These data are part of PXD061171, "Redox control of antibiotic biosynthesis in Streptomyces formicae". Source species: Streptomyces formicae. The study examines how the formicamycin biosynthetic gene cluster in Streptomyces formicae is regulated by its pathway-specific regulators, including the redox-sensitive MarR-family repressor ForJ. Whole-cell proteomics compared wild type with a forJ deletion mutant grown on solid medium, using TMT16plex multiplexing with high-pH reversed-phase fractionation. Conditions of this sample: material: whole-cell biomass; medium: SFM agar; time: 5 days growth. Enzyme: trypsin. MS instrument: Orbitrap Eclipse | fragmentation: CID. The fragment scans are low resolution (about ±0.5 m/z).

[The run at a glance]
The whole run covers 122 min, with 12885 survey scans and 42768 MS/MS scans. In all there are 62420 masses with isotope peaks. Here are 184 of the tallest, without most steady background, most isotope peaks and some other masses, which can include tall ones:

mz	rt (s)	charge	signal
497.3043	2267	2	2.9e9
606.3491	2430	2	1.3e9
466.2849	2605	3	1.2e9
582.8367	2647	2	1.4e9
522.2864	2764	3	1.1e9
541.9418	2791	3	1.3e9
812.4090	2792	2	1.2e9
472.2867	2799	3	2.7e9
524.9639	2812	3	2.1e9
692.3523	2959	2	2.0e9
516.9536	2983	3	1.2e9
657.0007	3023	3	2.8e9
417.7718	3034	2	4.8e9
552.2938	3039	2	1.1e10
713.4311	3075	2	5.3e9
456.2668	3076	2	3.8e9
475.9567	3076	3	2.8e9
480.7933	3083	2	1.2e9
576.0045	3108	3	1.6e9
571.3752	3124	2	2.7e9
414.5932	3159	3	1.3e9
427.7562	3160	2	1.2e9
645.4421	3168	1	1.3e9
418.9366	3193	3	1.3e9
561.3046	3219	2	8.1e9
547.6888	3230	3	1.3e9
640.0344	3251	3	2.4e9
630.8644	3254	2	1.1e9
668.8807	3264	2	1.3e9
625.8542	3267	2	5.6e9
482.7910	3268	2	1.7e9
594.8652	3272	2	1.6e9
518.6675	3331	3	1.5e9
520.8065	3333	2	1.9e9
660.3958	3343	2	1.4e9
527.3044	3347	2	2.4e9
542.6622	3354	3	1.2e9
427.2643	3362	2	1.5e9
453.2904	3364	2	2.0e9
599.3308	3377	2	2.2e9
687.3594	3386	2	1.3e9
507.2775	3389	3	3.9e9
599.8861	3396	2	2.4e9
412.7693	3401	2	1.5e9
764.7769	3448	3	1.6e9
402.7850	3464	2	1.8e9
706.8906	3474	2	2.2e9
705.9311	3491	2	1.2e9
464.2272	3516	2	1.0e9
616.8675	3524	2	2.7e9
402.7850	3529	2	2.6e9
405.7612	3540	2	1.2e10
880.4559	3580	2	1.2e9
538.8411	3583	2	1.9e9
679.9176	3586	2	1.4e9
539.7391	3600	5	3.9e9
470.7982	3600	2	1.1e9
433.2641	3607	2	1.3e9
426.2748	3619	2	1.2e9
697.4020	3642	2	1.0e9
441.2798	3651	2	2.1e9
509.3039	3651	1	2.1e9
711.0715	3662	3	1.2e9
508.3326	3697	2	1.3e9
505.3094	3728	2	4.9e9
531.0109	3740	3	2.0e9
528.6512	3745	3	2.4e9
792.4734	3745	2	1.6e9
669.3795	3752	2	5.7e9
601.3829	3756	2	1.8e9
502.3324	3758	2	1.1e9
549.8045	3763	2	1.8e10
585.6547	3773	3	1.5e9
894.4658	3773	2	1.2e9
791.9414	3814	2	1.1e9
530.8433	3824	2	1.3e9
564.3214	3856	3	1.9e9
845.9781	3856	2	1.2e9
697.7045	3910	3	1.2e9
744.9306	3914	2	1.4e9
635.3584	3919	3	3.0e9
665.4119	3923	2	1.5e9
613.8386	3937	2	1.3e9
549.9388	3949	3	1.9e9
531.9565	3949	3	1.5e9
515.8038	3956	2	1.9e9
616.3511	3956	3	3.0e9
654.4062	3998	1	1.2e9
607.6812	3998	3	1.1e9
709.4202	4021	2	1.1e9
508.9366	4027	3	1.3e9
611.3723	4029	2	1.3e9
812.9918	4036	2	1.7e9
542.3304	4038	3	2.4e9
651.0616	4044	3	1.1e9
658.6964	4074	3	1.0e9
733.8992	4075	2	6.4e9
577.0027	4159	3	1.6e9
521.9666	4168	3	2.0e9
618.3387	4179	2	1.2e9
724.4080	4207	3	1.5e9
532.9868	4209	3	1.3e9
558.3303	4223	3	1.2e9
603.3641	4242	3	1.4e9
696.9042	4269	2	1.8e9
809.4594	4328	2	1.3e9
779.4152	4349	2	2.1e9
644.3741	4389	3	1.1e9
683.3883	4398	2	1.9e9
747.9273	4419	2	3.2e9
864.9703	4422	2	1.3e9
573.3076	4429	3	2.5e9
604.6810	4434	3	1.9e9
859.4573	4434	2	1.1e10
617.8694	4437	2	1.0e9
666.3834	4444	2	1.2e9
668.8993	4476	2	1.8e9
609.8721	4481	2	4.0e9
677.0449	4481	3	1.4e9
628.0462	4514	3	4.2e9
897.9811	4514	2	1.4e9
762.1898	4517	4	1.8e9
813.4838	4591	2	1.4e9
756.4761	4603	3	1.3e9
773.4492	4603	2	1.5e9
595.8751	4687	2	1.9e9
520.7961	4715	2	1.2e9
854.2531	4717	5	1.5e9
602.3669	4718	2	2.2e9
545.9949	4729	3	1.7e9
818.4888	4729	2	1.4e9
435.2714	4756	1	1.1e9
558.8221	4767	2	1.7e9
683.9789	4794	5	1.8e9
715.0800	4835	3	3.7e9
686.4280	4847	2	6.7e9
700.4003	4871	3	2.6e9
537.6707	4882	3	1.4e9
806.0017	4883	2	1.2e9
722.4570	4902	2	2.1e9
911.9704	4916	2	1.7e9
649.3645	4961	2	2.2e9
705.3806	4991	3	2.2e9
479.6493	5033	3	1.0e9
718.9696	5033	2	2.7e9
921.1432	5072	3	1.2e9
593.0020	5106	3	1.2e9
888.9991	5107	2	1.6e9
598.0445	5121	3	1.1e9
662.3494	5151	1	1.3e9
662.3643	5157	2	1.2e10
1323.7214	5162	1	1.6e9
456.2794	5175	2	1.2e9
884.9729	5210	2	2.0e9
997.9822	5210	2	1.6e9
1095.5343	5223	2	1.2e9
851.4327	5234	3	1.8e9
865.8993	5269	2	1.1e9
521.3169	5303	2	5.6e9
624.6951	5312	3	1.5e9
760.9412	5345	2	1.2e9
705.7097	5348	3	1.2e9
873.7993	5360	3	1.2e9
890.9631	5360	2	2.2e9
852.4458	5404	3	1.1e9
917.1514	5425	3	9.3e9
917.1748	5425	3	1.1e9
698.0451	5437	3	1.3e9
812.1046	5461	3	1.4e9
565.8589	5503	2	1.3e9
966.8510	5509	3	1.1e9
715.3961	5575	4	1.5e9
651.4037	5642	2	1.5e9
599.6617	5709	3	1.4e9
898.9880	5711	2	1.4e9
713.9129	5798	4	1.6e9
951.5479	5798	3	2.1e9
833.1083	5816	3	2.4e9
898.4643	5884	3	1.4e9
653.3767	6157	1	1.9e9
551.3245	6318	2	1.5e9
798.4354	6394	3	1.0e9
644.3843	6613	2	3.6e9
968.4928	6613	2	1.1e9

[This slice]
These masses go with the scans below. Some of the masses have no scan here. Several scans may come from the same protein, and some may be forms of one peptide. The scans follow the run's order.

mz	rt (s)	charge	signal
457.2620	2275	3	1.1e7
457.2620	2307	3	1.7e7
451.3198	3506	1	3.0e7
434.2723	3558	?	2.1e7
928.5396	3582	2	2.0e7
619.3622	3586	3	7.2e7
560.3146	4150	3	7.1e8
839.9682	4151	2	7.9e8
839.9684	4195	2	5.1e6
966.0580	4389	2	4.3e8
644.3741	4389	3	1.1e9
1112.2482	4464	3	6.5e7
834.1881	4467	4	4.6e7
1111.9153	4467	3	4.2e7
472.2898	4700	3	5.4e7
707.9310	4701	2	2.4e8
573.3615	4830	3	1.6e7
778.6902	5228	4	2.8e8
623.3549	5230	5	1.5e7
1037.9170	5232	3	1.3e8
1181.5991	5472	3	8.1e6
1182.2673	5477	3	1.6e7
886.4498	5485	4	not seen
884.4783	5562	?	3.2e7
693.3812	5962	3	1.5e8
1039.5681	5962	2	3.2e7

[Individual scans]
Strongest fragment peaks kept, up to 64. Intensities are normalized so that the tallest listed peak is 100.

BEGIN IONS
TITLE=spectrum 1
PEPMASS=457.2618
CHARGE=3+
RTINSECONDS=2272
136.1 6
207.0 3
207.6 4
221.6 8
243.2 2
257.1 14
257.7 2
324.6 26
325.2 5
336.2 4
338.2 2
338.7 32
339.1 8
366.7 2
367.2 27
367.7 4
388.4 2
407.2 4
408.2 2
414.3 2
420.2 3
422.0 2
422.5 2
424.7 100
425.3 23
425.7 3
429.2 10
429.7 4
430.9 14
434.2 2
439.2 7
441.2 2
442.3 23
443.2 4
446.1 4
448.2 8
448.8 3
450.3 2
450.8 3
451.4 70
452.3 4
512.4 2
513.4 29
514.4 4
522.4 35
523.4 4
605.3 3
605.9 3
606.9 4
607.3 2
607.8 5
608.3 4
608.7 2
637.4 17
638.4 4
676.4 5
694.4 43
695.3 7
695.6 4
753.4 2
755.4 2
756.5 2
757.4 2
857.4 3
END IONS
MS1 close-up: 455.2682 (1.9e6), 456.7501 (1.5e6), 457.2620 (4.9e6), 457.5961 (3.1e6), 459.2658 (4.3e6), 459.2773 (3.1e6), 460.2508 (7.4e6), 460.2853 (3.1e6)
Top candidate: [TMTpro]-HAYGN[Deamidated]AK[TMTpro] (confidence 0.99)
Source protein: Aminopeptidase N (KY5_7107c, A0A291QL00)
Fragment assignments: 451.4 [y1], 522.4 [y2], 637.4 [y3], 694.4 [y4], 857.4 [y5], 429.2 [y5++], 442.3 [b1], 221.6 [b1++], 513.4 [b2], 257.1 [b2++], 676.4 [b3], 338.7 [b3++], 367.2 [b4++], 424.7 [b5++], 414.3 [a1], 136.1 [immonium Y], 443.2 [b1 isotope], 452.3 [y1 isotope], 514.4 [b2 isotope], 523.4 [y2 isotope], 638.4 [y3 isotope], 695.3 [y4 isotope]

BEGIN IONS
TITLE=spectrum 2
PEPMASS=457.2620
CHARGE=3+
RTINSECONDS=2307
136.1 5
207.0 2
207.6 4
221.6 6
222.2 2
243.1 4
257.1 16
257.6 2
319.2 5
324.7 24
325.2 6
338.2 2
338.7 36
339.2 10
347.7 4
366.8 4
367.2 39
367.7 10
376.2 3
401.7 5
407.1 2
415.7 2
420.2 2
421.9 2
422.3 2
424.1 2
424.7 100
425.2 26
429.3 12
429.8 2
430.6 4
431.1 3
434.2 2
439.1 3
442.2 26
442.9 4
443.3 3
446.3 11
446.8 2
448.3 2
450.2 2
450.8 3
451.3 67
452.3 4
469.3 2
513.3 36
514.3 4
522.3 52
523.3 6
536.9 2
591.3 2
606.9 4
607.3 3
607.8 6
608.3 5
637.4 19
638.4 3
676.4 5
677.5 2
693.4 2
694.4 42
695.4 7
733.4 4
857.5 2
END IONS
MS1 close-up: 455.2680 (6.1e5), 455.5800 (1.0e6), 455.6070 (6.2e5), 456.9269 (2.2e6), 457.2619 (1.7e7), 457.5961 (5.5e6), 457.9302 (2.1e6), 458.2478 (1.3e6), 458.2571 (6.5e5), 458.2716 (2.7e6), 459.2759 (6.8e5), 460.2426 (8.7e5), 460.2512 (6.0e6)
Same precursor as scan 1. The peaks in common include scan 1's b4++, b5++, y1, y2, y3, y4, y5 and y5++.
Top candidate: [TMTpro]-HAYGN[Deamidated]AK[TMTpro] (confidence 0.99)
Source protein: Aminopeptidase N (KY5_7107c, A0A291QL00)
Fragment assignments: 451.3 [y1], 522.3 [y2], 637.4 [y3], 694.4 [y4], 347.7 [y4++], 857.5 [y5], 429.3 [y5++], 442.2 [b1], 513.3 [b2], 257.1 [b2++], 676.4 [b3], 338.7 [b3++], 733.4 [b4], 367.2 [b4++], 424.7 [b5++], 136.1 [immonium Y], 452.3 [y1 isotope], 514.3 [b2 isotope], 523.3 [y2 isotope], 638.4 [y3 isotope], 677.5 [b3 isotope], 695.4 [y4 isotope]

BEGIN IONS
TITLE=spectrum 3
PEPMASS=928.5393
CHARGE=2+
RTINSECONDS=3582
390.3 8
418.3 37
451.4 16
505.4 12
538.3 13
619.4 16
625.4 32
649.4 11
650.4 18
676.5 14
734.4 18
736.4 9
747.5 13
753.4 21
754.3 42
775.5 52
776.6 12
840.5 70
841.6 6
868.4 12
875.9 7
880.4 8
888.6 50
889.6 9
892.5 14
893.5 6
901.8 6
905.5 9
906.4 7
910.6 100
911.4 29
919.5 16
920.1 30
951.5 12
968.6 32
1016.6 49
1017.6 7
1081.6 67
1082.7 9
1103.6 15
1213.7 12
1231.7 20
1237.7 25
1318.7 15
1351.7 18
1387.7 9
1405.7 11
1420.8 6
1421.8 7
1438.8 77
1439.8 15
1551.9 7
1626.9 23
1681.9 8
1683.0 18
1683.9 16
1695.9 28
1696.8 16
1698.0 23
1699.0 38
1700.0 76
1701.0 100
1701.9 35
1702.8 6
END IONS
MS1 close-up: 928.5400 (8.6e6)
Top candidate: [TMTpro]-ISNGVLQSQSSK[TMTpro] (confidence 0.99)
Source protein: Aminopeptidase N (KY5_7107c, A0A291QL00)
Fragment assignments: 451.4 [y1], 538.3 [y2], 625.4 [y3], 753.4 [y4], 840.5 [y5], 968.6 [y6], 1081.6 [y7], 1237.7 [y9], 1351.7 [y10], 1438.8 [y11], 418.3 [b1], 505.4 [b2], 619.4 [b3], 676.5 [b4], 775.5 [b5], 888.6 [b6], 1016.6 [b7], 1103.6 [b8], 1231.7 [b9], 1318.7 [b10], 1405.7 [b11], 736.4 [y4-NH3], 951.5 [y6-NH3], 1420.8 [y11-H2O], 1421.8 [y11-NH3], 1213.7 [b9-H2O], 1387.7 [b11-H2O], 390.3 [a1], 747.5 [a5], 919.5 [precursor-H2O++], 776.6 [b5 isotope], 841.6 [y5 isotope], 889.6 [b6 isotope], 1017.6 [b7 isotope], 1082.7 [y7 isotope], 1439.8 [y11 isotope]

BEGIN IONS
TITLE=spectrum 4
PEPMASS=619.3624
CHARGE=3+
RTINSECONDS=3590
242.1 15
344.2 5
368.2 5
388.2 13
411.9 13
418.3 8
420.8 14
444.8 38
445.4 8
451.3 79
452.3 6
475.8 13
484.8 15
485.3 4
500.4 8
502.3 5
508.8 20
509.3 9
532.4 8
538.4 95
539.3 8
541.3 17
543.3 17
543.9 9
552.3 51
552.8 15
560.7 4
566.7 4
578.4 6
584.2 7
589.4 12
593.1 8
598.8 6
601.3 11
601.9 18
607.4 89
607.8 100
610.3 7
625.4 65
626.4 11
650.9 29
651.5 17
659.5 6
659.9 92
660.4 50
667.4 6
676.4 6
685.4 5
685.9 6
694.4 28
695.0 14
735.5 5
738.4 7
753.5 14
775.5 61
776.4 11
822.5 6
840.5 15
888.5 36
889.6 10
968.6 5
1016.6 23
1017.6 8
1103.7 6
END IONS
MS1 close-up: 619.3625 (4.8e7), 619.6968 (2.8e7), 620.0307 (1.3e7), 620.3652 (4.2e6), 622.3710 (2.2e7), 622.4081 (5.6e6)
The same neutral mass as scan 3, at another charge and at about the same time. Recurring here: that scan's b7, b8, y1, y2, y3, y4, y5 and y6.
Top candidate: [TMTpro]-ISNGVLQSQSSK[TMTpro] (confidence 0.99)
Source protein: Aminopeptidase N (KY5_7107c, A0A291QL00)
Fragment assignments: 451.3 [y1], 538.4 [y2], 625.4 [y3], 753.5 [y4], 840.5 [y5], 420.8 [y5++], 968.6 [y6], 484.8 [y6++], 541.3 [y7++], 418.3 [b1], 775.5 [b5], 888.5 [b6], 444.8 [b6++], 1016.6 [b7], 508.8 [b7++], 1103.7 [b8], 552.3 [b8++], 659.9 [b10++], 735.5 [y4-H2O], 822.5 [y5-H2O], 475.8 [y6-H2O++], 532.4 [y7-H2O++], 667.4 [y10-H2O++], 543.3 [b8-H2O++], 650.9 [b10-H2O++], 694.4 [b11-H2O++], 607.4 [b9-H2O++ or y3-H2O], 452.3 [y1 isotope], 539.3 [y2 isotope], 626.4 [y3 isotope], 776.4 [b5 isotope], 889.6 [b6 isotope], 1017.6 [b7 isotope]

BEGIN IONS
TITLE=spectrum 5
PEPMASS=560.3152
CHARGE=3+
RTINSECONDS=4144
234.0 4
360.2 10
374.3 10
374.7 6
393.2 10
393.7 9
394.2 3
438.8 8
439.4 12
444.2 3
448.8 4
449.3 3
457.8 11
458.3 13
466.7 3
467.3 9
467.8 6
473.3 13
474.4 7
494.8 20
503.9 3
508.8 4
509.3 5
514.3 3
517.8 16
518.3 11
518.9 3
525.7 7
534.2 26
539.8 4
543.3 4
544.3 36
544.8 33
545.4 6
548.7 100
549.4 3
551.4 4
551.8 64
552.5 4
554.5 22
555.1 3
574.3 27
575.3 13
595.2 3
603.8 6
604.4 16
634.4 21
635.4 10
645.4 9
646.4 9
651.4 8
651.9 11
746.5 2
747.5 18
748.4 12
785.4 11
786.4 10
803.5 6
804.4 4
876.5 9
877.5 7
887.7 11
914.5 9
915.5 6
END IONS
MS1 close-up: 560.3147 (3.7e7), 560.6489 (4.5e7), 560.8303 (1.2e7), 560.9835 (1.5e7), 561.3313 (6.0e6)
Top candidate: [TMTpro]-TDLLEGTATINAR (confidence 0.99)
Source protein: Aminopeptidase N (KY5_7107c, A0A291QL00)
Fragment assignments: 360.2 [y3], 473.3 [y4], 574.3 [y5], 645.4 [y6], 746.5 [y7], 803.5 [y8], 466.7 [y9++], 634.4 [b3], 747.5 [b4], 876.5 [b5], 517.8 [b7++], 603.8 [b9++], 544.3 [b8-H2O++], 554.5 [precursor-H2O+++], 575.3 [y5 isotope], 635.4 [b3 isotope], 804.4 [y8 isotope], 877.5 [b5 isotope]

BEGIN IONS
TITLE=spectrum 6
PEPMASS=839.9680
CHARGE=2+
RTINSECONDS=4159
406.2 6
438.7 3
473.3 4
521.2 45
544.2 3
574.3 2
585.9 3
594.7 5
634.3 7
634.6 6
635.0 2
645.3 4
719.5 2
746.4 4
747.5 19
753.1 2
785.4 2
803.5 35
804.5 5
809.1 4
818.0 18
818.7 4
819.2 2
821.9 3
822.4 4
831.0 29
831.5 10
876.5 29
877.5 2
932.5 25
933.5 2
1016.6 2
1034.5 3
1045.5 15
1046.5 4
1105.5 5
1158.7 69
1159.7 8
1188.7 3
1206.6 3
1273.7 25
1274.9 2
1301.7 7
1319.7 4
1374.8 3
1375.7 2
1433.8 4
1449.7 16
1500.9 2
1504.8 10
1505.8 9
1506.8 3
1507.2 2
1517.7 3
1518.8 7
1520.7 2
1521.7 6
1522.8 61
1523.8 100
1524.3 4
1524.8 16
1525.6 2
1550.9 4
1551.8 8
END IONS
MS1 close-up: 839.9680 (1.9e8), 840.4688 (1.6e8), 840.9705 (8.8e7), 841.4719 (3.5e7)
The same neutral mass as scan 5, in a different charge state and at about the same time. Recurring here: that scan's b3, b4, b5, y4, y5, y6, y7 and y8.
Top candidate: [TMTpro]-TDLLEGTATINAR (confidence 0.99)
Source protein: Aminopeptidase N (KY5_7107c, A0A291QL00)
Fragment assignments: 473.3 [y4], 574.3 [y5], 645.3 [y6], 746.4 [y7], 803.5 [y8], 932.5 [y9], 1045.5 [y10], 1158.7 [y11], 1273.7 [y12], 406.2 [b1], 521.2 [b2], 634.3 [b3], 747.5 [b4], 876.5 [b5], 933.5 [b6], 1034.5 [b7], 1105.5 [b8], 1206.6 [b9], 1319.7 [b10], 1433.8 [b11], 1504.8 [b12], 785.4 [y8-H2O], 1016.6 [b7-H2O], 1188.7 [b9-H2O], 1301.7 [b10-H2O], 719.5 [a4], 831.0 [precursor-H2O++], 804.5 [y8 isotope], 877.5 [b5 isotope], 1046.5 [y10 isotope], 1159.7 [y11 isotope], 1274.9 [y12 isotope], 1505.8 [b12 isotope]

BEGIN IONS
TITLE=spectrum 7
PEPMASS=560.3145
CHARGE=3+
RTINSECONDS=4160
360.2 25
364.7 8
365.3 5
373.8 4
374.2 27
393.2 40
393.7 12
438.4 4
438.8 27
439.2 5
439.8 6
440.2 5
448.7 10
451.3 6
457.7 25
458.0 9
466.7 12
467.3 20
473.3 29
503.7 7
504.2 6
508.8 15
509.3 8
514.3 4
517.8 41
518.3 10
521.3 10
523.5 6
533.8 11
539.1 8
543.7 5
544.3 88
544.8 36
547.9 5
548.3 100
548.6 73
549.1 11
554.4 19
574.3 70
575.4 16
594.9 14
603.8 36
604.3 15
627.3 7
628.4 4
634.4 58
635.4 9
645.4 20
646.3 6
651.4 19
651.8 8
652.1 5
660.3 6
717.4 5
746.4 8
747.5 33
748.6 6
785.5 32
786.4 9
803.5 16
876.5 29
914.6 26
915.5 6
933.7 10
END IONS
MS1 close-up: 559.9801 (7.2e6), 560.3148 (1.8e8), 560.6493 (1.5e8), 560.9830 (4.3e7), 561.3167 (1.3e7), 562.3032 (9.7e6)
Same neutral mass as scan 6, in a different charge state and at about the same time. The peaks in common include scan 6's b3, b4, b5, y4, y5, y6, y7 and y8.
Top candidate: [TMTpro]-TDLLEGTATINAR (confidence 0.99)
Source protein: Aminopeptidase N (KY5_7107c, A0A291QL00)
Fragment assignments: 360.2 [y3], 473.3 [y4], 574.3 [y5], 645.4 [y6], 746.4 [y7], 373.8 [y7++], 803.5 [y8], 466.7 [y9++], 523.5 [y10++], 521.3 [b2], 634.4 [b3], 747.5 [b4], 876.5 [b5], 517.8 [b7++], 603.8 [b9++], 660.3 [b10++], 717.4 [b11++], 514.3 [y10-H2O++], 508.8 [b7-H2O++], 544.3 [b8-H2O++], 594.9 [b9-H2O++], 651.4 [b10-H2O++], 554.4 [precursor-H2O+++], 575.4 [y5 isotope], 635.4 [b3 isotope], 646.3 [y6 isotope], 748.6 [b4 isotope]

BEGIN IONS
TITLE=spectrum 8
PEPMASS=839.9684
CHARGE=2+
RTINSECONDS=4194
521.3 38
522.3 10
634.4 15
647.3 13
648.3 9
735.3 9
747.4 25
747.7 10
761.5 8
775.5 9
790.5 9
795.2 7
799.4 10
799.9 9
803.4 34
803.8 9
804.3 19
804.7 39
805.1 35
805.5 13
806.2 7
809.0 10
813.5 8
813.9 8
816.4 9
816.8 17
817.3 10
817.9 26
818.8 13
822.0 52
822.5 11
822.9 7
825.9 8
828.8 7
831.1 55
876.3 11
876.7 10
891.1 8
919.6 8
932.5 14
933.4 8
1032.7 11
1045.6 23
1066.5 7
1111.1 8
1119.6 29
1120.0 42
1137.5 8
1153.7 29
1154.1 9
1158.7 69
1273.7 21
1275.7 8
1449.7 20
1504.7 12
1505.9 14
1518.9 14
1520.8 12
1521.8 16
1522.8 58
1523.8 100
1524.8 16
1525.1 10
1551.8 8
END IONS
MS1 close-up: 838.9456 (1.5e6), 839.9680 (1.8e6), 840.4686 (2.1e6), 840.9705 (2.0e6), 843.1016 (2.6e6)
Same neutral mass as scan 7, at another charge. Shared peaks include scan 7's b2, b3, b4, b5 and y8.
Top candidate: [TMTpro]-TDLLEGTATINAR (confidence 0.99)
Source protein: Aminopeptidase N (KY5_7107c, A0A291QL00)
Fragment assignments: 803.4 [y8], 932.5 [y9], 1045.6 [y10], 1158.7 [y11], 1273.7 [y12], 521.3 [b2], 634.4 [b3], 747.4 [b4], 876.3 [b5], 1504.7 [b12], 831.1 [precursor-H2O++], 522.3 [b2 isotope], 1505.9 [b12 isotope]

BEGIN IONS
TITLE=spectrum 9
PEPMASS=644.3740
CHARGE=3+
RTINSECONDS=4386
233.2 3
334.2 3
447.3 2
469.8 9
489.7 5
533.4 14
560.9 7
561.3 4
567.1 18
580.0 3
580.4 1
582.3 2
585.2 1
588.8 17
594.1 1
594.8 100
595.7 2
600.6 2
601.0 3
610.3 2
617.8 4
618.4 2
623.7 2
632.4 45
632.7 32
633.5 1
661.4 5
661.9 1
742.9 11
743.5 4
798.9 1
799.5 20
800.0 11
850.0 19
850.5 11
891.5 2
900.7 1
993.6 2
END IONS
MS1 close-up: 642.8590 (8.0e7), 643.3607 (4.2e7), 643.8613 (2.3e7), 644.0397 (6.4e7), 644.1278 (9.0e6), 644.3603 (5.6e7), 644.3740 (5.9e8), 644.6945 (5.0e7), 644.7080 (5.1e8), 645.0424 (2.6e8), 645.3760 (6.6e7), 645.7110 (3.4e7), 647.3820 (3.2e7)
Top candidate: [TMTpro]-SNK[TMTpro]PQASYLTTL (confidence 0.99)
Source protein: Aminopeptidase N (KY5_7107c, A0A291QL00)
Fragment assignments: 233.2 [y2], 334.2 [y3], 993.6 [y9], 469.8 [b3++], 582.3 [b5++], 617.8 [b6++], 661.4 [b7++], 742.9 [b8++], 799.5 [b9++], 850.0 [b10++]

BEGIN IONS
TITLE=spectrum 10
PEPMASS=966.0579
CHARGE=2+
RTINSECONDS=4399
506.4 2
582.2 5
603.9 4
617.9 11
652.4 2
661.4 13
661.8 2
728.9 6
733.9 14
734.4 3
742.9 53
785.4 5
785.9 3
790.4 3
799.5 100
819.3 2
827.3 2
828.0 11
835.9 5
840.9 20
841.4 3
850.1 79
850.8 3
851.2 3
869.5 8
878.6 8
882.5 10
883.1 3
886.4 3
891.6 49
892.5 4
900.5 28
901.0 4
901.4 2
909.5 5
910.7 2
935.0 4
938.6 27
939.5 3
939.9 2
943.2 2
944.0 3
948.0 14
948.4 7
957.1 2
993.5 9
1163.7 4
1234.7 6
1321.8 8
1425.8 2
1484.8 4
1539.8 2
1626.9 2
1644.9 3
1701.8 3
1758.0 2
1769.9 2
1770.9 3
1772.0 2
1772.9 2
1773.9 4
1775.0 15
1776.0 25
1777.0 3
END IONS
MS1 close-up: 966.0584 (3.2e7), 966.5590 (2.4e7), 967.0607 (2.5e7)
The same neutral mass as scan 9, in a different charge state and at about the same time. Shared peaks include scan 9's b6++, b7++, b8++, b9++, b10++ and y9.
Top candidate: [TMTpro]-SNK[TMTpro]PQASYLTTL (confidence 0.99)
Source protein: Aminopeptidase N (KY5_7107c, A0A291QL00)
Fragment assignments: 993.5 [y9], 506.4 [b2], 938.6 [b3], 1163.7 [b5], 1234.7 [b6], 617.9 [b6++], 1321.8 [b7], 661.4 [b7++], 1484.8 [b8], 742.9 [b8++], 799.5 [b9++], 850.1 [b10++], 900.5 [b11++], 878.6 [y8-H2O], 733.9 [b8-H2O++], 891.6 [b11-H2O++], 957.1 [precursor-H2O++], 939.5 [b3 isotope]

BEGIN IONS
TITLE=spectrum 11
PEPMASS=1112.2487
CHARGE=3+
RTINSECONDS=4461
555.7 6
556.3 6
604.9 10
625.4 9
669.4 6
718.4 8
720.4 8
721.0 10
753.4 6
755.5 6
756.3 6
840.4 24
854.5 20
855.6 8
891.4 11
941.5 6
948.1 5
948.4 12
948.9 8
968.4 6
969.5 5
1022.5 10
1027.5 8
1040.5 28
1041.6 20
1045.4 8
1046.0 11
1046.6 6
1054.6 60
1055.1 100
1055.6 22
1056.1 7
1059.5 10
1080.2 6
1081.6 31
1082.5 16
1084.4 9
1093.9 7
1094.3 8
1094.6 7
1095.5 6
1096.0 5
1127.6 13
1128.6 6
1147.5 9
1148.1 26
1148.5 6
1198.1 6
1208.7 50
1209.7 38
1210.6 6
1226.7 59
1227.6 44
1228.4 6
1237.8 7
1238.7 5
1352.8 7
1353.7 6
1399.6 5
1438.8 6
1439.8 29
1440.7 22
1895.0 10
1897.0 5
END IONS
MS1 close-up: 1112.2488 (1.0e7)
Top candidate: [TMTpro]-ATYDVSVSVPDGSQAISN[Deamidated]GVLQSQSSK[TMTpro] at M+1 (confidence 0.85) or [TMTpro]-ATYDVSVSVPDGSQAISNGVLQ[Deamidated]SQSSK[TMTpro] at M+1 (confidence 0.05)
Source protein: Aminopeptidase N (KY5_7107c, A0A291QL00)
Fragment assignments for the leading candidate: 625.4 [y3], 753.4 [y4], 840.4 [y5], 968.4 [y6], 1081.6 [y7], 1237.8 [y9], 1352.8 [y10], 1439.8 [y11], 1054.6 [y18++], 1148.1 [y20++], 755.5 [b4], 854.5 [b5], 941.5 [b6], 1040.5 [b7], 1127.6 [b8], 1226.7 [b9], 1438.8 [b11], 891.4 [b15++], 1895.0 [b16], 948.1 [b16++], 1022.5 [b7-H2O], 1208.7 [b9-H2O], 720.4 [y11++ or b11++], 1046.0 [y18-NH3++ or y18-H2O++], 855.6 [b5 isotope], 1041.6 [b7 isotope], 1082.5 [y7 isotope], 1128.6 [b8 isotope], 1209.7 [b9-H2O isotope], 1227.6 [b9 isotope], 1353.7 [y10 isotope], 1440.7 [y11 isotope]

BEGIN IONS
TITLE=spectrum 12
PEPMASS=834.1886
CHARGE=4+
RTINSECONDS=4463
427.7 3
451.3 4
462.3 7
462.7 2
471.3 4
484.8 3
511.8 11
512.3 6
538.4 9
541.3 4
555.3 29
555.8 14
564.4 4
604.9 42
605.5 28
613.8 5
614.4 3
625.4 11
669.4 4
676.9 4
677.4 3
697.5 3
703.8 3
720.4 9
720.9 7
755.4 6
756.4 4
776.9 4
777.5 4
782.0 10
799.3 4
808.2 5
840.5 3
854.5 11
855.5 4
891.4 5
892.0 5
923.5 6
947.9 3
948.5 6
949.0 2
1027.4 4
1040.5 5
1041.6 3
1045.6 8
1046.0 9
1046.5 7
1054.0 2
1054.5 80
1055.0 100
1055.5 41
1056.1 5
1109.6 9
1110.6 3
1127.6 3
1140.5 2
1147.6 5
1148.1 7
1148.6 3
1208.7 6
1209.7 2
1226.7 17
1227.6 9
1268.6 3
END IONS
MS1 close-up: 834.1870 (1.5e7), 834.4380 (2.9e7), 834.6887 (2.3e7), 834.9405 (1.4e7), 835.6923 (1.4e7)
Against scan 4, this peptide measures about 1477.66 Da heavier. The peaks in common include scan 4's y1, y2, y3 and y5.
Top candidate: [TMTpro]-ATYDVSVSVPDGSQAISN[Deamidated]GVLQSQSSK[TMTpro] (confidence 0.90)
Source protein: Aminopeptidase N (KY5_7107c, A0A291QL00)
Fragment assignments: 451.3 [y1], 538.4 [y2], 625.4 [y3], 840.5 [y5], 1055.0 [y18++], 1147.6 [y20++], 755.4 [b4], 854.5 [b5], 1040.5 [b7], 1127.6 [b8], 1226.7 [b9], 1045.6 [y18-H2O++], 923.5 [b6-H2O], 1109.6 [b8-H2O], 1208.7 [b9-H2O], 855.5 [b5 isotope], 1041.6 [b7 isotope], 1110.6 [b8-H2O isotope], 1209.7 [b9-H2O isotope], 1227.6 [b9 isotope]

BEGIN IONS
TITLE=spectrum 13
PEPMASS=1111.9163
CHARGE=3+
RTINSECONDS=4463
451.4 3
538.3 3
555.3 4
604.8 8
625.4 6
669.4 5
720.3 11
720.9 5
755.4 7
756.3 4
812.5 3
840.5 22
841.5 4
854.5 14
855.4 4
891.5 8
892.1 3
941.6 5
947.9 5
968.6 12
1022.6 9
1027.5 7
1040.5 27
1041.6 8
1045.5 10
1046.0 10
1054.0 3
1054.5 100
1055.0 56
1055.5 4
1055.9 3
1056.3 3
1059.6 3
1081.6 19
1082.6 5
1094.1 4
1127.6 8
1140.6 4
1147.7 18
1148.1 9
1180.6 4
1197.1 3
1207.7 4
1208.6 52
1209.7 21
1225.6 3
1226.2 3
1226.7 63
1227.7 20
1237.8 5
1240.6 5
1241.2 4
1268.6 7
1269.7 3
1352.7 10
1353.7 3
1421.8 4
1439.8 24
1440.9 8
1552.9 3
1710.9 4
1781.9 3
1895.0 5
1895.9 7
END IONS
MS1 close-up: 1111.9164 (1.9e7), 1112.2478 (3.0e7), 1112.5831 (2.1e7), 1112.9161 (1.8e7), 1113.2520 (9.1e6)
The same neutral mass as scan 12, in a different charge state and at about the same time. Shared peaks include that scan's b8, b9, y1, y2, y3, y5, y18++ and y20++.
Top candidate: [TMTpro]-ATYDVSVSVPDGSQAISN[Deamidated]GVLQSQSSK[TMTpro] (confidence 0.98)
Source protein: Aminopeptidase N (KY5_7107c, A0A291QL00)
Fragment assignments: 451.4 [y1], 538.3 [y2], 625.4 [y3], 840.5 [y5], 968.6 [y6], 1081.6 [y7], 1180.6 [y8], 1237.8 [y9], 1352.7 [y10], 1439.8 [y11], 1552.9 [y12], 812.5 [y13++], 1895.9 [y16], 1054.5 [y18++], 1147.7 [y20++], 1197.1 [y21++], 1240.6 [y22++], 755.4 [b4], 854.5 [b5], 941.6 [b6], 1040.5 [b7], 1127.6 [b8], 1226.7 [b9], 1710.9 [b14], 1781.9 [b15], 891.5 [b15++], 1895.0 [b16], 1045.5 [y18-H2O++], 1022.6 [b7-H2O], 1208.6 [b9-H2O], 720.3 [y11++ or b11++], 756.3 [b4 isotope], 841.5 [y5 isotope], 855.4 [b5 isotope], 1041.6 [b7 isotope], 1082.6 [y7 isotope], 1209.7 [b9-H2O isotope], 1227.7 [b9 isotope], 1353.7 [y10 isotope], 1440.9 [y11 isotope]

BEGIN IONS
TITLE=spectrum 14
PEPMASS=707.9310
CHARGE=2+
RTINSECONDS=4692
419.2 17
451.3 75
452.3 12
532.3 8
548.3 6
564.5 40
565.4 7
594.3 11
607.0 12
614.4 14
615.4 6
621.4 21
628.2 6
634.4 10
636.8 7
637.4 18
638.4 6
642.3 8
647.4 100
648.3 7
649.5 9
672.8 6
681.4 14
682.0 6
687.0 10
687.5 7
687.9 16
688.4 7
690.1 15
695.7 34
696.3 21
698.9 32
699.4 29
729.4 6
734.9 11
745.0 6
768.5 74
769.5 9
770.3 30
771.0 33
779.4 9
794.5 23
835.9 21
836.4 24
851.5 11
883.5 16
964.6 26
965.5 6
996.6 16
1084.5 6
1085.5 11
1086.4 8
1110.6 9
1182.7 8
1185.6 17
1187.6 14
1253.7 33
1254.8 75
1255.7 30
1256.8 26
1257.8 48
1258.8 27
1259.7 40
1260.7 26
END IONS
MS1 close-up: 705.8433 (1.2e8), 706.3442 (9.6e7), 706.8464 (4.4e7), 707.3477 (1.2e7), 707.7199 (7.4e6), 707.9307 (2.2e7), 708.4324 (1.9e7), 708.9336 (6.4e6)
Top candidate: [TMTpro]-NLDFGLK[TMTpro] (confidence 0.99)
Source protein: Aminopeptidase N (KY5_7107c, A0A291QL00)
Fragment assignments: 451.3 [y1], 564.5 [y2], 621.4 [y3], 768.5 [y4], 883.5 [y5], 996.6 [y6], 419.2 [b1], 532.3 [b2], 647.4 [b3], 794.5 [b4], 851.5 [b5], 964.6 [b6], 698.9 [precursor-H2O++], 452.3 [y1 isotope], 565.4 [y2 isotope], 648.3 [b3 isotope], 769.5 [y4 isotope], 965.5 [b6 isotope]

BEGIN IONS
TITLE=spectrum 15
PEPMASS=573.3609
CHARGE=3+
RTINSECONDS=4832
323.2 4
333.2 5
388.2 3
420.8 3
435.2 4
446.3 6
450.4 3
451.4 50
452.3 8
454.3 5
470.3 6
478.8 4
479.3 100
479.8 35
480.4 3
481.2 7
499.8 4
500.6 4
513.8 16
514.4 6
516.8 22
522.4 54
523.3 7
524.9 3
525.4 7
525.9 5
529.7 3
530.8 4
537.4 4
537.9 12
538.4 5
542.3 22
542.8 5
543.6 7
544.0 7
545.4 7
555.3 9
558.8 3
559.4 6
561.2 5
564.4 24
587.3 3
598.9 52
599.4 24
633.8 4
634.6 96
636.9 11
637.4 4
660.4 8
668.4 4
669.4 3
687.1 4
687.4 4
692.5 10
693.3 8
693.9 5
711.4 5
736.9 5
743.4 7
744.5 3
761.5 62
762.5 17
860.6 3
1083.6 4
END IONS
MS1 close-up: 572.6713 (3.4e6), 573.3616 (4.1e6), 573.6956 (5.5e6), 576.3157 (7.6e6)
Top candidate: [TMTpro]-LEITPPAGLAK[TMTpro] (confidence 0.99)
Source protein: Aminopeptidase N (KY5_7107c, A0A291QL00)
Fragment assignments: 451.4 [y1], 522.4 [y2], 692.5 [y4], 860.6 [y6], 479.3 [y7++], 660.4 [b3], 761.5 [b4], 513.8 [b7++], 1083.6 [b8], 542.3 [b8++], 598.9 [b9++], 634.6 [b10++], 452.3 [y1 isotope], 523.3 [y2 isotope], 762.5 [b4 isotope]

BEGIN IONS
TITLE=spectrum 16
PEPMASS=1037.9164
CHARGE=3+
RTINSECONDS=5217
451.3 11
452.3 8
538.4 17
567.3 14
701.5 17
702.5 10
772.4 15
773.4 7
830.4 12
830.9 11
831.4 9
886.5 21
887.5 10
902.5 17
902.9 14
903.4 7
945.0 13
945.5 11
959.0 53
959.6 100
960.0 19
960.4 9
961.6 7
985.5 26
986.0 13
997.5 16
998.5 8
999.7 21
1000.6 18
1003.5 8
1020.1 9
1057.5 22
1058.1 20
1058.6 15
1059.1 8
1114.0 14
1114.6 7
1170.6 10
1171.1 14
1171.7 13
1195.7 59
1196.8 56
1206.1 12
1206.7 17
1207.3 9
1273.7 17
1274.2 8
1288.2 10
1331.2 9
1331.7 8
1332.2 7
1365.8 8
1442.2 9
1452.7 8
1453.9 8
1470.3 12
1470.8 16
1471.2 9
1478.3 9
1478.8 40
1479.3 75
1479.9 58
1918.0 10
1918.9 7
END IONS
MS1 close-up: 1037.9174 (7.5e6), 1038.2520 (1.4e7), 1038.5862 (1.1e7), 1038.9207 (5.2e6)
Top candidate: [TMTpro]-FDITTDK[TMTpro]TESGLPVLNAYSK[TMTpro] (confidence 0.99)
Source protein: Aminopeptidase N (KY5_7107c, A0A291QL00)
Fragment assignments: 451.3 [y1], 538.4 [y2], 701.5 [y3], 772.4 [y4], 886.5 [y5], 999.7 [y6], 1195.7 [y8], 1365.8 [y10], 1452.7 [y11], 1058.1 [y14++], 1273.7 [y18++], 452.3 [b1], 567.3 [b2], 997.5 [b6], 830.4 [b9++], 902.5 [b11++], 959.0 [b12++], 1114.0 [b15++], 1171.1 [b16++], 1206.7 [b17++], 702.5 [y3 isotope], 773.4 [y4 isotope], 887.5 [y5 isotope], 998.5 [b6 isotope], 1196.8 [y8 isotope], 1453.9 [y11 isotope]

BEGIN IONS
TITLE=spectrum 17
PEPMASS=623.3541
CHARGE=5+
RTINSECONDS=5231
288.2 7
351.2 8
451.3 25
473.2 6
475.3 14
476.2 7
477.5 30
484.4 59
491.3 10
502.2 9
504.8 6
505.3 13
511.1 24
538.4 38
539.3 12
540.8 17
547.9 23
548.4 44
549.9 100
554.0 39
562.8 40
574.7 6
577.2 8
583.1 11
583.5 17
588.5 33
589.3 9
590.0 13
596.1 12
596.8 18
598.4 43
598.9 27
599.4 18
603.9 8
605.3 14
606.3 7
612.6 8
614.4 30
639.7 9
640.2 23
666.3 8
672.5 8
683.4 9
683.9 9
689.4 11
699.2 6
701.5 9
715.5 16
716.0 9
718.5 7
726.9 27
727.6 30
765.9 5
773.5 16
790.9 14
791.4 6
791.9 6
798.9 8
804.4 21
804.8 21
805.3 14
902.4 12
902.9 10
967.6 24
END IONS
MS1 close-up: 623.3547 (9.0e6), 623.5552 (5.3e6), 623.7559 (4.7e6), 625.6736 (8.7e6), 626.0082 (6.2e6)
Top candidate: [TMTpro]-FDITTDK[TMTpro]TESGLPVLNAYSK[TMTpro] at M+1 (confidence 0.99)
Source protein: Aminopeptidase N (KY5_7107c, A0A291QL00)
Fragment assignments: 451.3 [y1], 538.4 [y2], 701.5 [y3], 351.2 [y3++], 549.9 [y7++], 598.4 [y8++], 726.9 [y11++], 791.4 [y12++], 715.5 [b7++], 765.9 [b8++], 902.4 [b11++], 683.4 [y10++ or y3-H2O]

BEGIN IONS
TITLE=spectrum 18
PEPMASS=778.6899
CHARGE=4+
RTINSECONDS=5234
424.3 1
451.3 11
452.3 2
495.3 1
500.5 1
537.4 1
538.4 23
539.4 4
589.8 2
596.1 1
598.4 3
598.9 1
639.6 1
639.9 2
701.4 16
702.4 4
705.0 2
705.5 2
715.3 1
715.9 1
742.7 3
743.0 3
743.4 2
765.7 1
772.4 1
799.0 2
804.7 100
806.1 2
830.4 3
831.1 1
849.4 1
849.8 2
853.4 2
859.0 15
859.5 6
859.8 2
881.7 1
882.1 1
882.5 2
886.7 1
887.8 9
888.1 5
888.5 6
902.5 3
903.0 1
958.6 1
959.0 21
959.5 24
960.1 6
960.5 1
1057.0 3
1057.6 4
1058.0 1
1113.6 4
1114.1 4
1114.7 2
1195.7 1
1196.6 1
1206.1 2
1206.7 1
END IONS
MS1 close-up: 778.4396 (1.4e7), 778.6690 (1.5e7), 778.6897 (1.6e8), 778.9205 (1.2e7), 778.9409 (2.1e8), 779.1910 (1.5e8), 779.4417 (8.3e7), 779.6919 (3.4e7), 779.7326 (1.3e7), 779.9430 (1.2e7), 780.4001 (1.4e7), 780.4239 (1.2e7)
The same neutral mass as scan 16, in a different charge state and at about the same time. The peaks in common include that scan's b9++, b11++, b12++, b15++, y1, y2 and y3.
Top candidate: [TMTpro]-FDITTDK[TMTpro]TESGLPVLNAYSK[TMTpro] (confidence 0.99)
Source protein: Aminopeptidase N (KY5_7107c, A0A291QL00)
Fragment assignments: 451.3 [y1], 538.4 [y2], 701.4 [y3], 598.4 [y8++], 887.8 [y19+++], 882.5 [b5], 830.4 [b9++], 902.5 [b11++], 959.0 [b12++], 1057.0 [b14++], 1113.6 [b15++], 804.7 [b17+++], 702.4 [y3 isotope]

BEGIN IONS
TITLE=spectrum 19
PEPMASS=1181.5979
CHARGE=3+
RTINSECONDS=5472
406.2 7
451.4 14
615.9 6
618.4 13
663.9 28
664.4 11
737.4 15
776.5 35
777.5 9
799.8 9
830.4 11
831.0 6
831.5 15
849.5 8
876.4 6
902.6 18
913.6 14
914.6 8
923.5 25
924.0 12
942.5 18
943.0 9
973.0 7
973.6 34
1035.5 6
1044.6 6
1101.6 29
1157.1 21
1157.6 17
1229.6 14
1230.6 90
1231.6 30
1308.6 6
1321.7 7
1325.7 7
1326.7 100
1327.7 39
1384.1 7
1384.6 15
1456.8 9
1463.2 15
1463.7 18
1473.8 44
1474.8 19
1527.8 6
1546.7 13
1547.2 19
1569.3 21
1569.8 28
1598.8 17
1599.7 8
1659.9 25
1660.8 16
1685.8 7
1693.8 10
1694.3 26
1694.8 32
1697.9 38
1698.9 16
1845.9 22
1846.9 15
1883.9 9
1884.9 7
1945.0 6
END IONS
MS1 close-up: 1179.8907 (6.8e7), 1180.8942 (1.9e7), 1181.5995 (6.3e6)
Top candidate: [TMTpro]-TPDGGVAAQEPEAAVWWFPSNDHPLDK[TMTpro] (confidence 0.99)
Source protein: Aminopeptidase N (KY5_7107c, A0A291QL00)
Fragment assignments: 451.4 [y1], 776.5 [y4], 913.6 [y5], 1229.6 [y8], 1326.7 [y9], 663.9 [y9++], 1473.8 [y10], 737.4 [y10++], 1659.9 [y11], 830.4 [y11++], 1845.9 [y12], 923.5 [y12++], 1945.0 [y13], 973.0 [y13++], 1157.1 [y17++], 1463.7 [y24++], 1569.3 [y26++], 406.2 [b1], 618.4 [b3], 831.5 [b6], 902.6 [b7], 973.6 [b8], 1101.6 [b9], 1230.6 [b10], 1456.8 [b12], 1527.8 [b13], 1598.8 [b14], 799.8 [b14++], 1697.9 [b15], 849.5 [b15++], 1883.9 [b16], 942.5 [b16++], 1384.6 [b23++], 1547.2 [b26++], 1308.6 [y9-H2O], 777.5 [y4 isotope], 914.6 [y5 isotope], 1231.6 [b10 isotope], 1474.8 [y10 isotope], 1599.7 [b14 isotope], 1660.8 [y11 isotope], 1698.9 [b15 isotope], 1846.9 [y12 isotope], 1884.9 [b16 isotope]

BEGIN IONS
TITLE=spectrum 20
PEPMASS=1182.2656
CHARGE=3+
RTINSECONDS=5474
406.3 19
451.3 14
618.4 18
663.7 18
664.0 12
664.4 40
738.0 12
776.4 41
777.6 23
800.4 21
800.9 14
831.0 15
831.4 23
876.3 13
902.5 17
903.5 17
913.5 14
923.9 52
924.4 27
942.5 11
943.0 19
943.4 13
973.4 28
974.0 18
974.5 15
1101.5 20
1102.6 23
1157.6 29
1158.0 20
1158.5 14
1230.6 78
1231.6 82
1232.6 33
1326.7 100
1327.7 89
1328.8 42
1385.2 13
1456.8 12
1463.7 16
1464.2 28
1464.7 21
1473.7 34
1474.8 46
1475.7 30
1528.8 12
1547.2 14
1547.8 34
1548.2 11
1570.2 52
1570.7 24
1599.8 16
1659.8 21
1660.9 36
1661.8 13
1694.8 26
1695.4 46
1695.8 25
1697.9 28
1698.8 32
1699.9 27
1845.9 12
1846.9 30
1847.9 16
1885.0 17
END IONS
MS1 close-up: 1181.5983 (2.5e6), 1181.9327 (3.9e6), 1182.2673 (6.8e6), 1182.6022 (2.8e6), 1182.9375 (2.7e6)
Top candidate: [TMTpro]-TPDGGVAAQEPDSAVWWFPSNDHPLDK[TMTpro] (confidence 0.90)
Source protein: a variant or close relative of Aminopeptidase N (KY5_7107c, A0A291QL00)
Fragment assignments: 451.3 [y1], 776.4 [y4], 913.5 [y5], 1326.7 [y9], 664.0 [y9++], 1473.7 [y10], 1659.8 [y11], 1845.9 [y12], 1158.0 [y17++], 1464.2 [y24++], 1570.2 [y26++], 406.3 [b1], 618.4 [b3], 831.4 [b6], 902.5 [b7], 1101.5 [b9], 1230.6 [b10], 800.9 [b14++], 943.4 [b16++], 1385.2 [b23++], 1547.8 [b26++], 1456.8 [y10-NH3], 973.4 [b8 or y13++], 777.6 [y4 isotope]

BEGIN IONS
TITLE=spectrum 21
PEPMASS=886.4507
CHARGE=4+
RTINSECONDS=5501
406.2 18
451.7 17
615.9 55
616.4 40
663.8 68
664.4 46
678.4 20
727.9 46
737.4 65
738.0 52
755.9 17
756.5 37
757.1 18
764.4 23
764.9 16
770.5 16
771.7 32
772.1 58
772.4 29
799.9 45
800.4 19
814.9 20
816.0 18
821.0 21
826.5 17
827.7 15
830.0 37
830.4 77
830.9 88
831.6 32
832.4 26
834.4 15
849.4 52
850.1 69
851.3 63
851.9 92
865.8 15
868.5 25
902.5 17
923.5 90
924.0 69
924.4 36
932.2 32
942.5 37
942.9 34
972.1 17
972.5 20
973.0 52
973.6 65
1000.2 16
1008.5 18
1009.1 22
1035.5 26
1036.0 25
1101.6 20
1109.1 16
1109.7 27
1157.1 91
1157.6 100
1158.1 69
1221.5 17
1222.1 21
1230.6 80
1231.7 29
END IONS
Same neutral mass as scan 19, at another charge and at about the same time. The peaks in common include that scan's b7, b9, b10, b14++, b15++, b16++, y13++ and y17++.
Top candidate: [TMTpro]-TPDGGVAAQEPEAAVWWFPSNDHPLDK[TMTpro] (confidence 0.99)
Source protein: Aminopeptidase N (KY5_7107c, A0A291QL00)
Fragment assignments: 973.0 [y13++], 1157.1 [y17++], 772.1 [y17+++], 1222.1 [y18++], 814.9 [y18+++], 406.2 [b1], 902.5 [b7], 1101.6 [b9], 1230.6 [b10], 764.4 [b13++], 799.9 [b14++], 849.4 [b15++], 942.5 [b16++], 1231.7 [b10 isotope]

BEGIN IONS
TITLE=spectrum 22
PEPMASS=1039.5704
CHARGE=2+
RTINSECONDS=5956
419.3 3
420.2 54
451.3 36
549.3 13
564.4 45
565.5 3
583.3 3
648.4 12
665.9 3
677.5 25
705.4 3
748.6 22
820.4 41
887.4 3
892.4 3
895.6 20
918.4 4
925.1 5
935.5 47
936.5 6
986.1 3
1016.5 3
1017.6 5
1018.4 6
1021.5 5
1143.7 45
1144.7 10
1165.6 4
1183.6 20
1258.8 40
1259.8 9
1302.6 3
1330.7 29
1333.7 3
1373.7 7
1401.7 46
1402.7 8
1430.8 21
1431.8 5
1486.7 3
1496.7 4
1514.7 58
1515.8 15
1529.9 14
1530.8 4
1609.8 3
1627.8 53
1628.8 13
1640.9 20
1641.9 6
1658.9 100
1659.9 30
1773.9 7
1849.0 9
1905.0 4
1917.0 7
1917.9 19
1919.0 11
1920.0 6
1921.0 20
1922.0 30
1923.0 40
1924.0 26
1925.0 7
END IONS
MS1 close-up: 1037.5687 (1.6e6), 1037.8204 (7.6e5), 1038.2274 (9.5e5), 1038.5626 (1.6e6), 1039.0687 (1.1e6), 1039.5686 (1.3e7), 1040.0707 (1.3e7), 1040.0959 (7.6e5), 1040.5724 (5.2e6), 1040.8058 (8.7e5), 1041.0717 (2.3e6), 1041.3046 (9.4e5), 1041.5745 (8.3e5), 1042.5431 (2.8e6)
Top candidate: [TMTpro]-N[Deamidated]EVGDDTFFAILK[TMTpro] (confidence 0.95)
Source protein: Aminopeptidase N (KY5_7107c, A0A291QL00)
Fragment assignments: 451.3 [y1], 564.4 [y2], 677.5 [y3], 748.6 [y4], 895.6 [y5], 1143.7 [y7], 1258.8 [y8], 1430.8 [y10], 1529.9 [y11], 1658.9 [y12], 420.2 [b1], 549.3 [b2], 648.4 [b3], 705.4 [b4], 820.4 [b5], 935.5 [b6], 1183.6 [b8], 1330.7 [b9], 1401.7 [b10], 1514.7 [b11], 1627.8 [b12], 1640.9 [y12-H2O], 918.4 [b6-NH3], 1018.4 [b7-H2O], 1165.6 [b8-H2O], 1496.7 [b11-H2O], 1609.8 [b12-H2O], 1302.6 [a9], 1486.7 [a11], 565.5 [y2 isotope], 936.5 [b6 isotope], 1144.7 [y7 isotope], 1259.8 [y8 isotope], 1402.7 [b10 isotope], 1431.8 [y10 isotope], 1515.8 [b11 isotope], 1530.8 [y11 isotope], 1628.8 [b12 isotope], 1659.9 [y12 isotope]

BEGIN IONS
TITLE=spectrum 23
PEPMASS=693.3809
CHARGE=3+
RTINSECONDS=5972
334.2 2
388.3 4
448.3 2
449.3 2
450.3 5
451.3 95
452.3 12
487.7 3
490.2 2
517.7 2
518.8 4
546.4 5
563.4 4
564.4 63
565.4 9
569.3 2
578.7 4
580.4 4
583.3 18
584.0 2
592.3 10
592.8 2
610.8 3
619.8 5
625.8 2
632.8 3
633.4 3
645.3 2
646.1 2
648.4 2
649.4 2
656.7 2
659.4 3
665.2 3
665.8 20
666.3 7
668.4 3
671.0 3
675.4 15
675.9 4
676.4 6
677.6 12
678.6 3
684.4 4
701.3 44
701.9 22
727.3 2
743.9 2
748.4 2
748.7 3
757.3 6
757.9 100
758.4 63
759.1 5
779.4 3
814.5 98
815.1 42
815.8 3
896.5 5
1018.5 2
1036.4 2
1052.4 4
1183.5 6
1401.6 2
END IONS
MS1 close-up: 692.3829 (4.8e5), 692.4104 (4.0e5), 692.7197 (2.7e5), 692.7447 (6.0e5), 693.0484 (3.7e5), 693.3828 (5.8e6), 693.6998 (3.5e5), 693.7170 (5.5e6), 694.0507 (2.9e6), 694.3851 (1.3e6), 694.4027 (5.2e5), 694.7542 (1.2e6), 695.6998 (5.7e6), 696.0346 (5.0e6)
Same neutral mass as scan 22, at another charge and at about the same time. Recurring here: that scan's b3, b8, b10, y1, y2 and y3.
Top candidate: [TMTpro]-N[Deamidated]EVGDDTFFAILK[TMTpro] (confidence 0.95)
Source protein: Aminopeptidase N (KY5_7107c, A0A291QL00)
Fragment assignments: 451.3 [y1], 564.4 [y2], 677.6 [y3], 648.4 [b3], 1036.4 [b7], 518.8 [b7++], 1183.5 [b8], 592.3 [b8++], 665.8 [b9++], 1401.6 [b10], 701.3 [b10++], 757.9 [b11++], 814.5 [b12++], 546.4 [y2-H2O], 1018.5 [b7-H2O], 583.3 [b8-H2O++], 452.3 [y1 isotope], 565.4 [y2 isotope], 678.6 [y3 isotope]

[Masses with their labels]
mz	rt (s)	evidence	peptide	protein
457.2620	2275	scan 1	[TMTpro]-HAYGN[Deamidated]AK[TMTpro]	Aminopeptidase N (A0A291QL00)
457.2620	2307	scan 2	[TMTpro]-HAYGN[Deamidated]AK[TMTpro]	Aminopeptidase N (A0A291QL00)
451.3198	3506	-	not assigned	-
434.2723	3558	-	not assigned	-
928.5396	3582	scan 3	[TMTpro]-ISNGVLQSQSSK[TMTpro]	Aminopeptidase N (A0A291QL00)
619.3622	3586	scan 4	[TMTpro]-ISNGVLQSQSSK[TMTpro]	Aminopeptidase N (A0A291QL00)
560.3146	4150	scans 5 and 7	[TMTpro]-TDLLEGTATINAR	Aminopeptidase N (A0A291QL00)
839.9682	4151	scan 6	[TMTpro]-TDLLEGTATINAR	Aminopeptidase N (A0A291QL00)
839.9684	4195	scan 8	[TMTpro]-TDLLEGTATINAR	Aminopeptidase N (A0A291QL00)
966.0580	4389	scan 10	[TMTpro]-SNK[TMTpro]PQASYLTTL	Aminopeptidase N (A0A291QL00)
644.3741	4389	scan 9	[TMTpro]-SNK[TMTpro]PQASYLTTL	Aminopeptidase N (A0A291QL00)
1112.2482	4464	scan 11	[TMTpro]-ATYDVSVSVPDGSQAISN[Deamidated]GVLQSQSSK[TMTpro] at M+1	Aminopeptidase N (A0A291QL00)
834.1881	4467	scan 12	[TMTpro]-ATYDVSVSVPDGSQAISN[Deamidated]GVLQSQSSK[TMTpro]	Aminopeptidase N (A0A291QL00)
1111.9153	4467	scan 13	[TMTpro]-ATYDVSVSVPDGSQAISN[Deamidated]GVLQSQSSK[TMTpro]	Aminopeptidase N (A0A291QL00)
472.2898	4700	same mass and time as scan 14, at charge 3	[TMTpro]-NLDFGLK[TMTpro]	Aminopeptidase N (A0A291QL00)
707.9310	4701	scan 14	[TMTpro]-NLDFGLK[TMTpro]	Aminopeptidase N (A0A291QL00)
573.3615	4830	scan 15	[TMTpro]-LEITPPAGLAK[TMTpro]	Aminopeptidase N (A0A291QL00)
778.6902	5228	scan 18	[TMTpro]-FDITTDK[TMTpro]TESGLPVLNAYSK[TMTpro]	Aminopeptidase N (A0A291QL00)
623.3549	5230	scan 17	[TMTpro]-FDITTDK[TMTpro]TESGLPVLNAYSK[TMTpro] at M+1	Aminopeptidase N (A0A291QL00)
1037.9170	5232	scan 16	[TMTpro]-FDITTDK[TMTpro]TESGLPVLNAYSK[TMTpro]	Aminopeptidase N (A0A291QL00)
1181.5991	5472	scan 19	[TMTpro]-TPDGGVAAQEPEAAVWWFPSNDHPLDK[TMTpro]	Aminopeptidase N (A0A291QL00)
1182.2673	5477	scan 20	[TMTpro]-TPDGGVAAQEPDSAVWWFPSNDHPLDK[TMTpro]	a variant or close relative of Aminopeptidase N (A0A291QL00)
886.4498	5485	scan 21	[TMTpro]-TPDGGVAAQEPEAAVWWFPSNDHPLDK[TMTpro]	Aminopeptidase N (A0A291QL00)
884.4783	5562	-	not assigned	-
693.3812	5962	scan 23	[TMTpro]-N[Deamidated]EVGDDTFFAILK[TMTpro]	Aminopeptidase N (A0A291QL00)
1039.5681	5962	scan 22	[TMTpro]-N[Deamidated]EVGDDTFFAILK[TMTpro]	Aminopeptidase N (A0A291QL00)

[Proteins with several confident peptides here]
- Scans 1, 2, 3, 4, 5, 6, 7, 8, 9, 10, 11, 12, 13, 14, 15, 16, 17, 18, 19, 20, 21, 22 and 23: 11 peptides of Aminopeptidase N (KY5_7107c, A0A291QL00) or of its close relatives.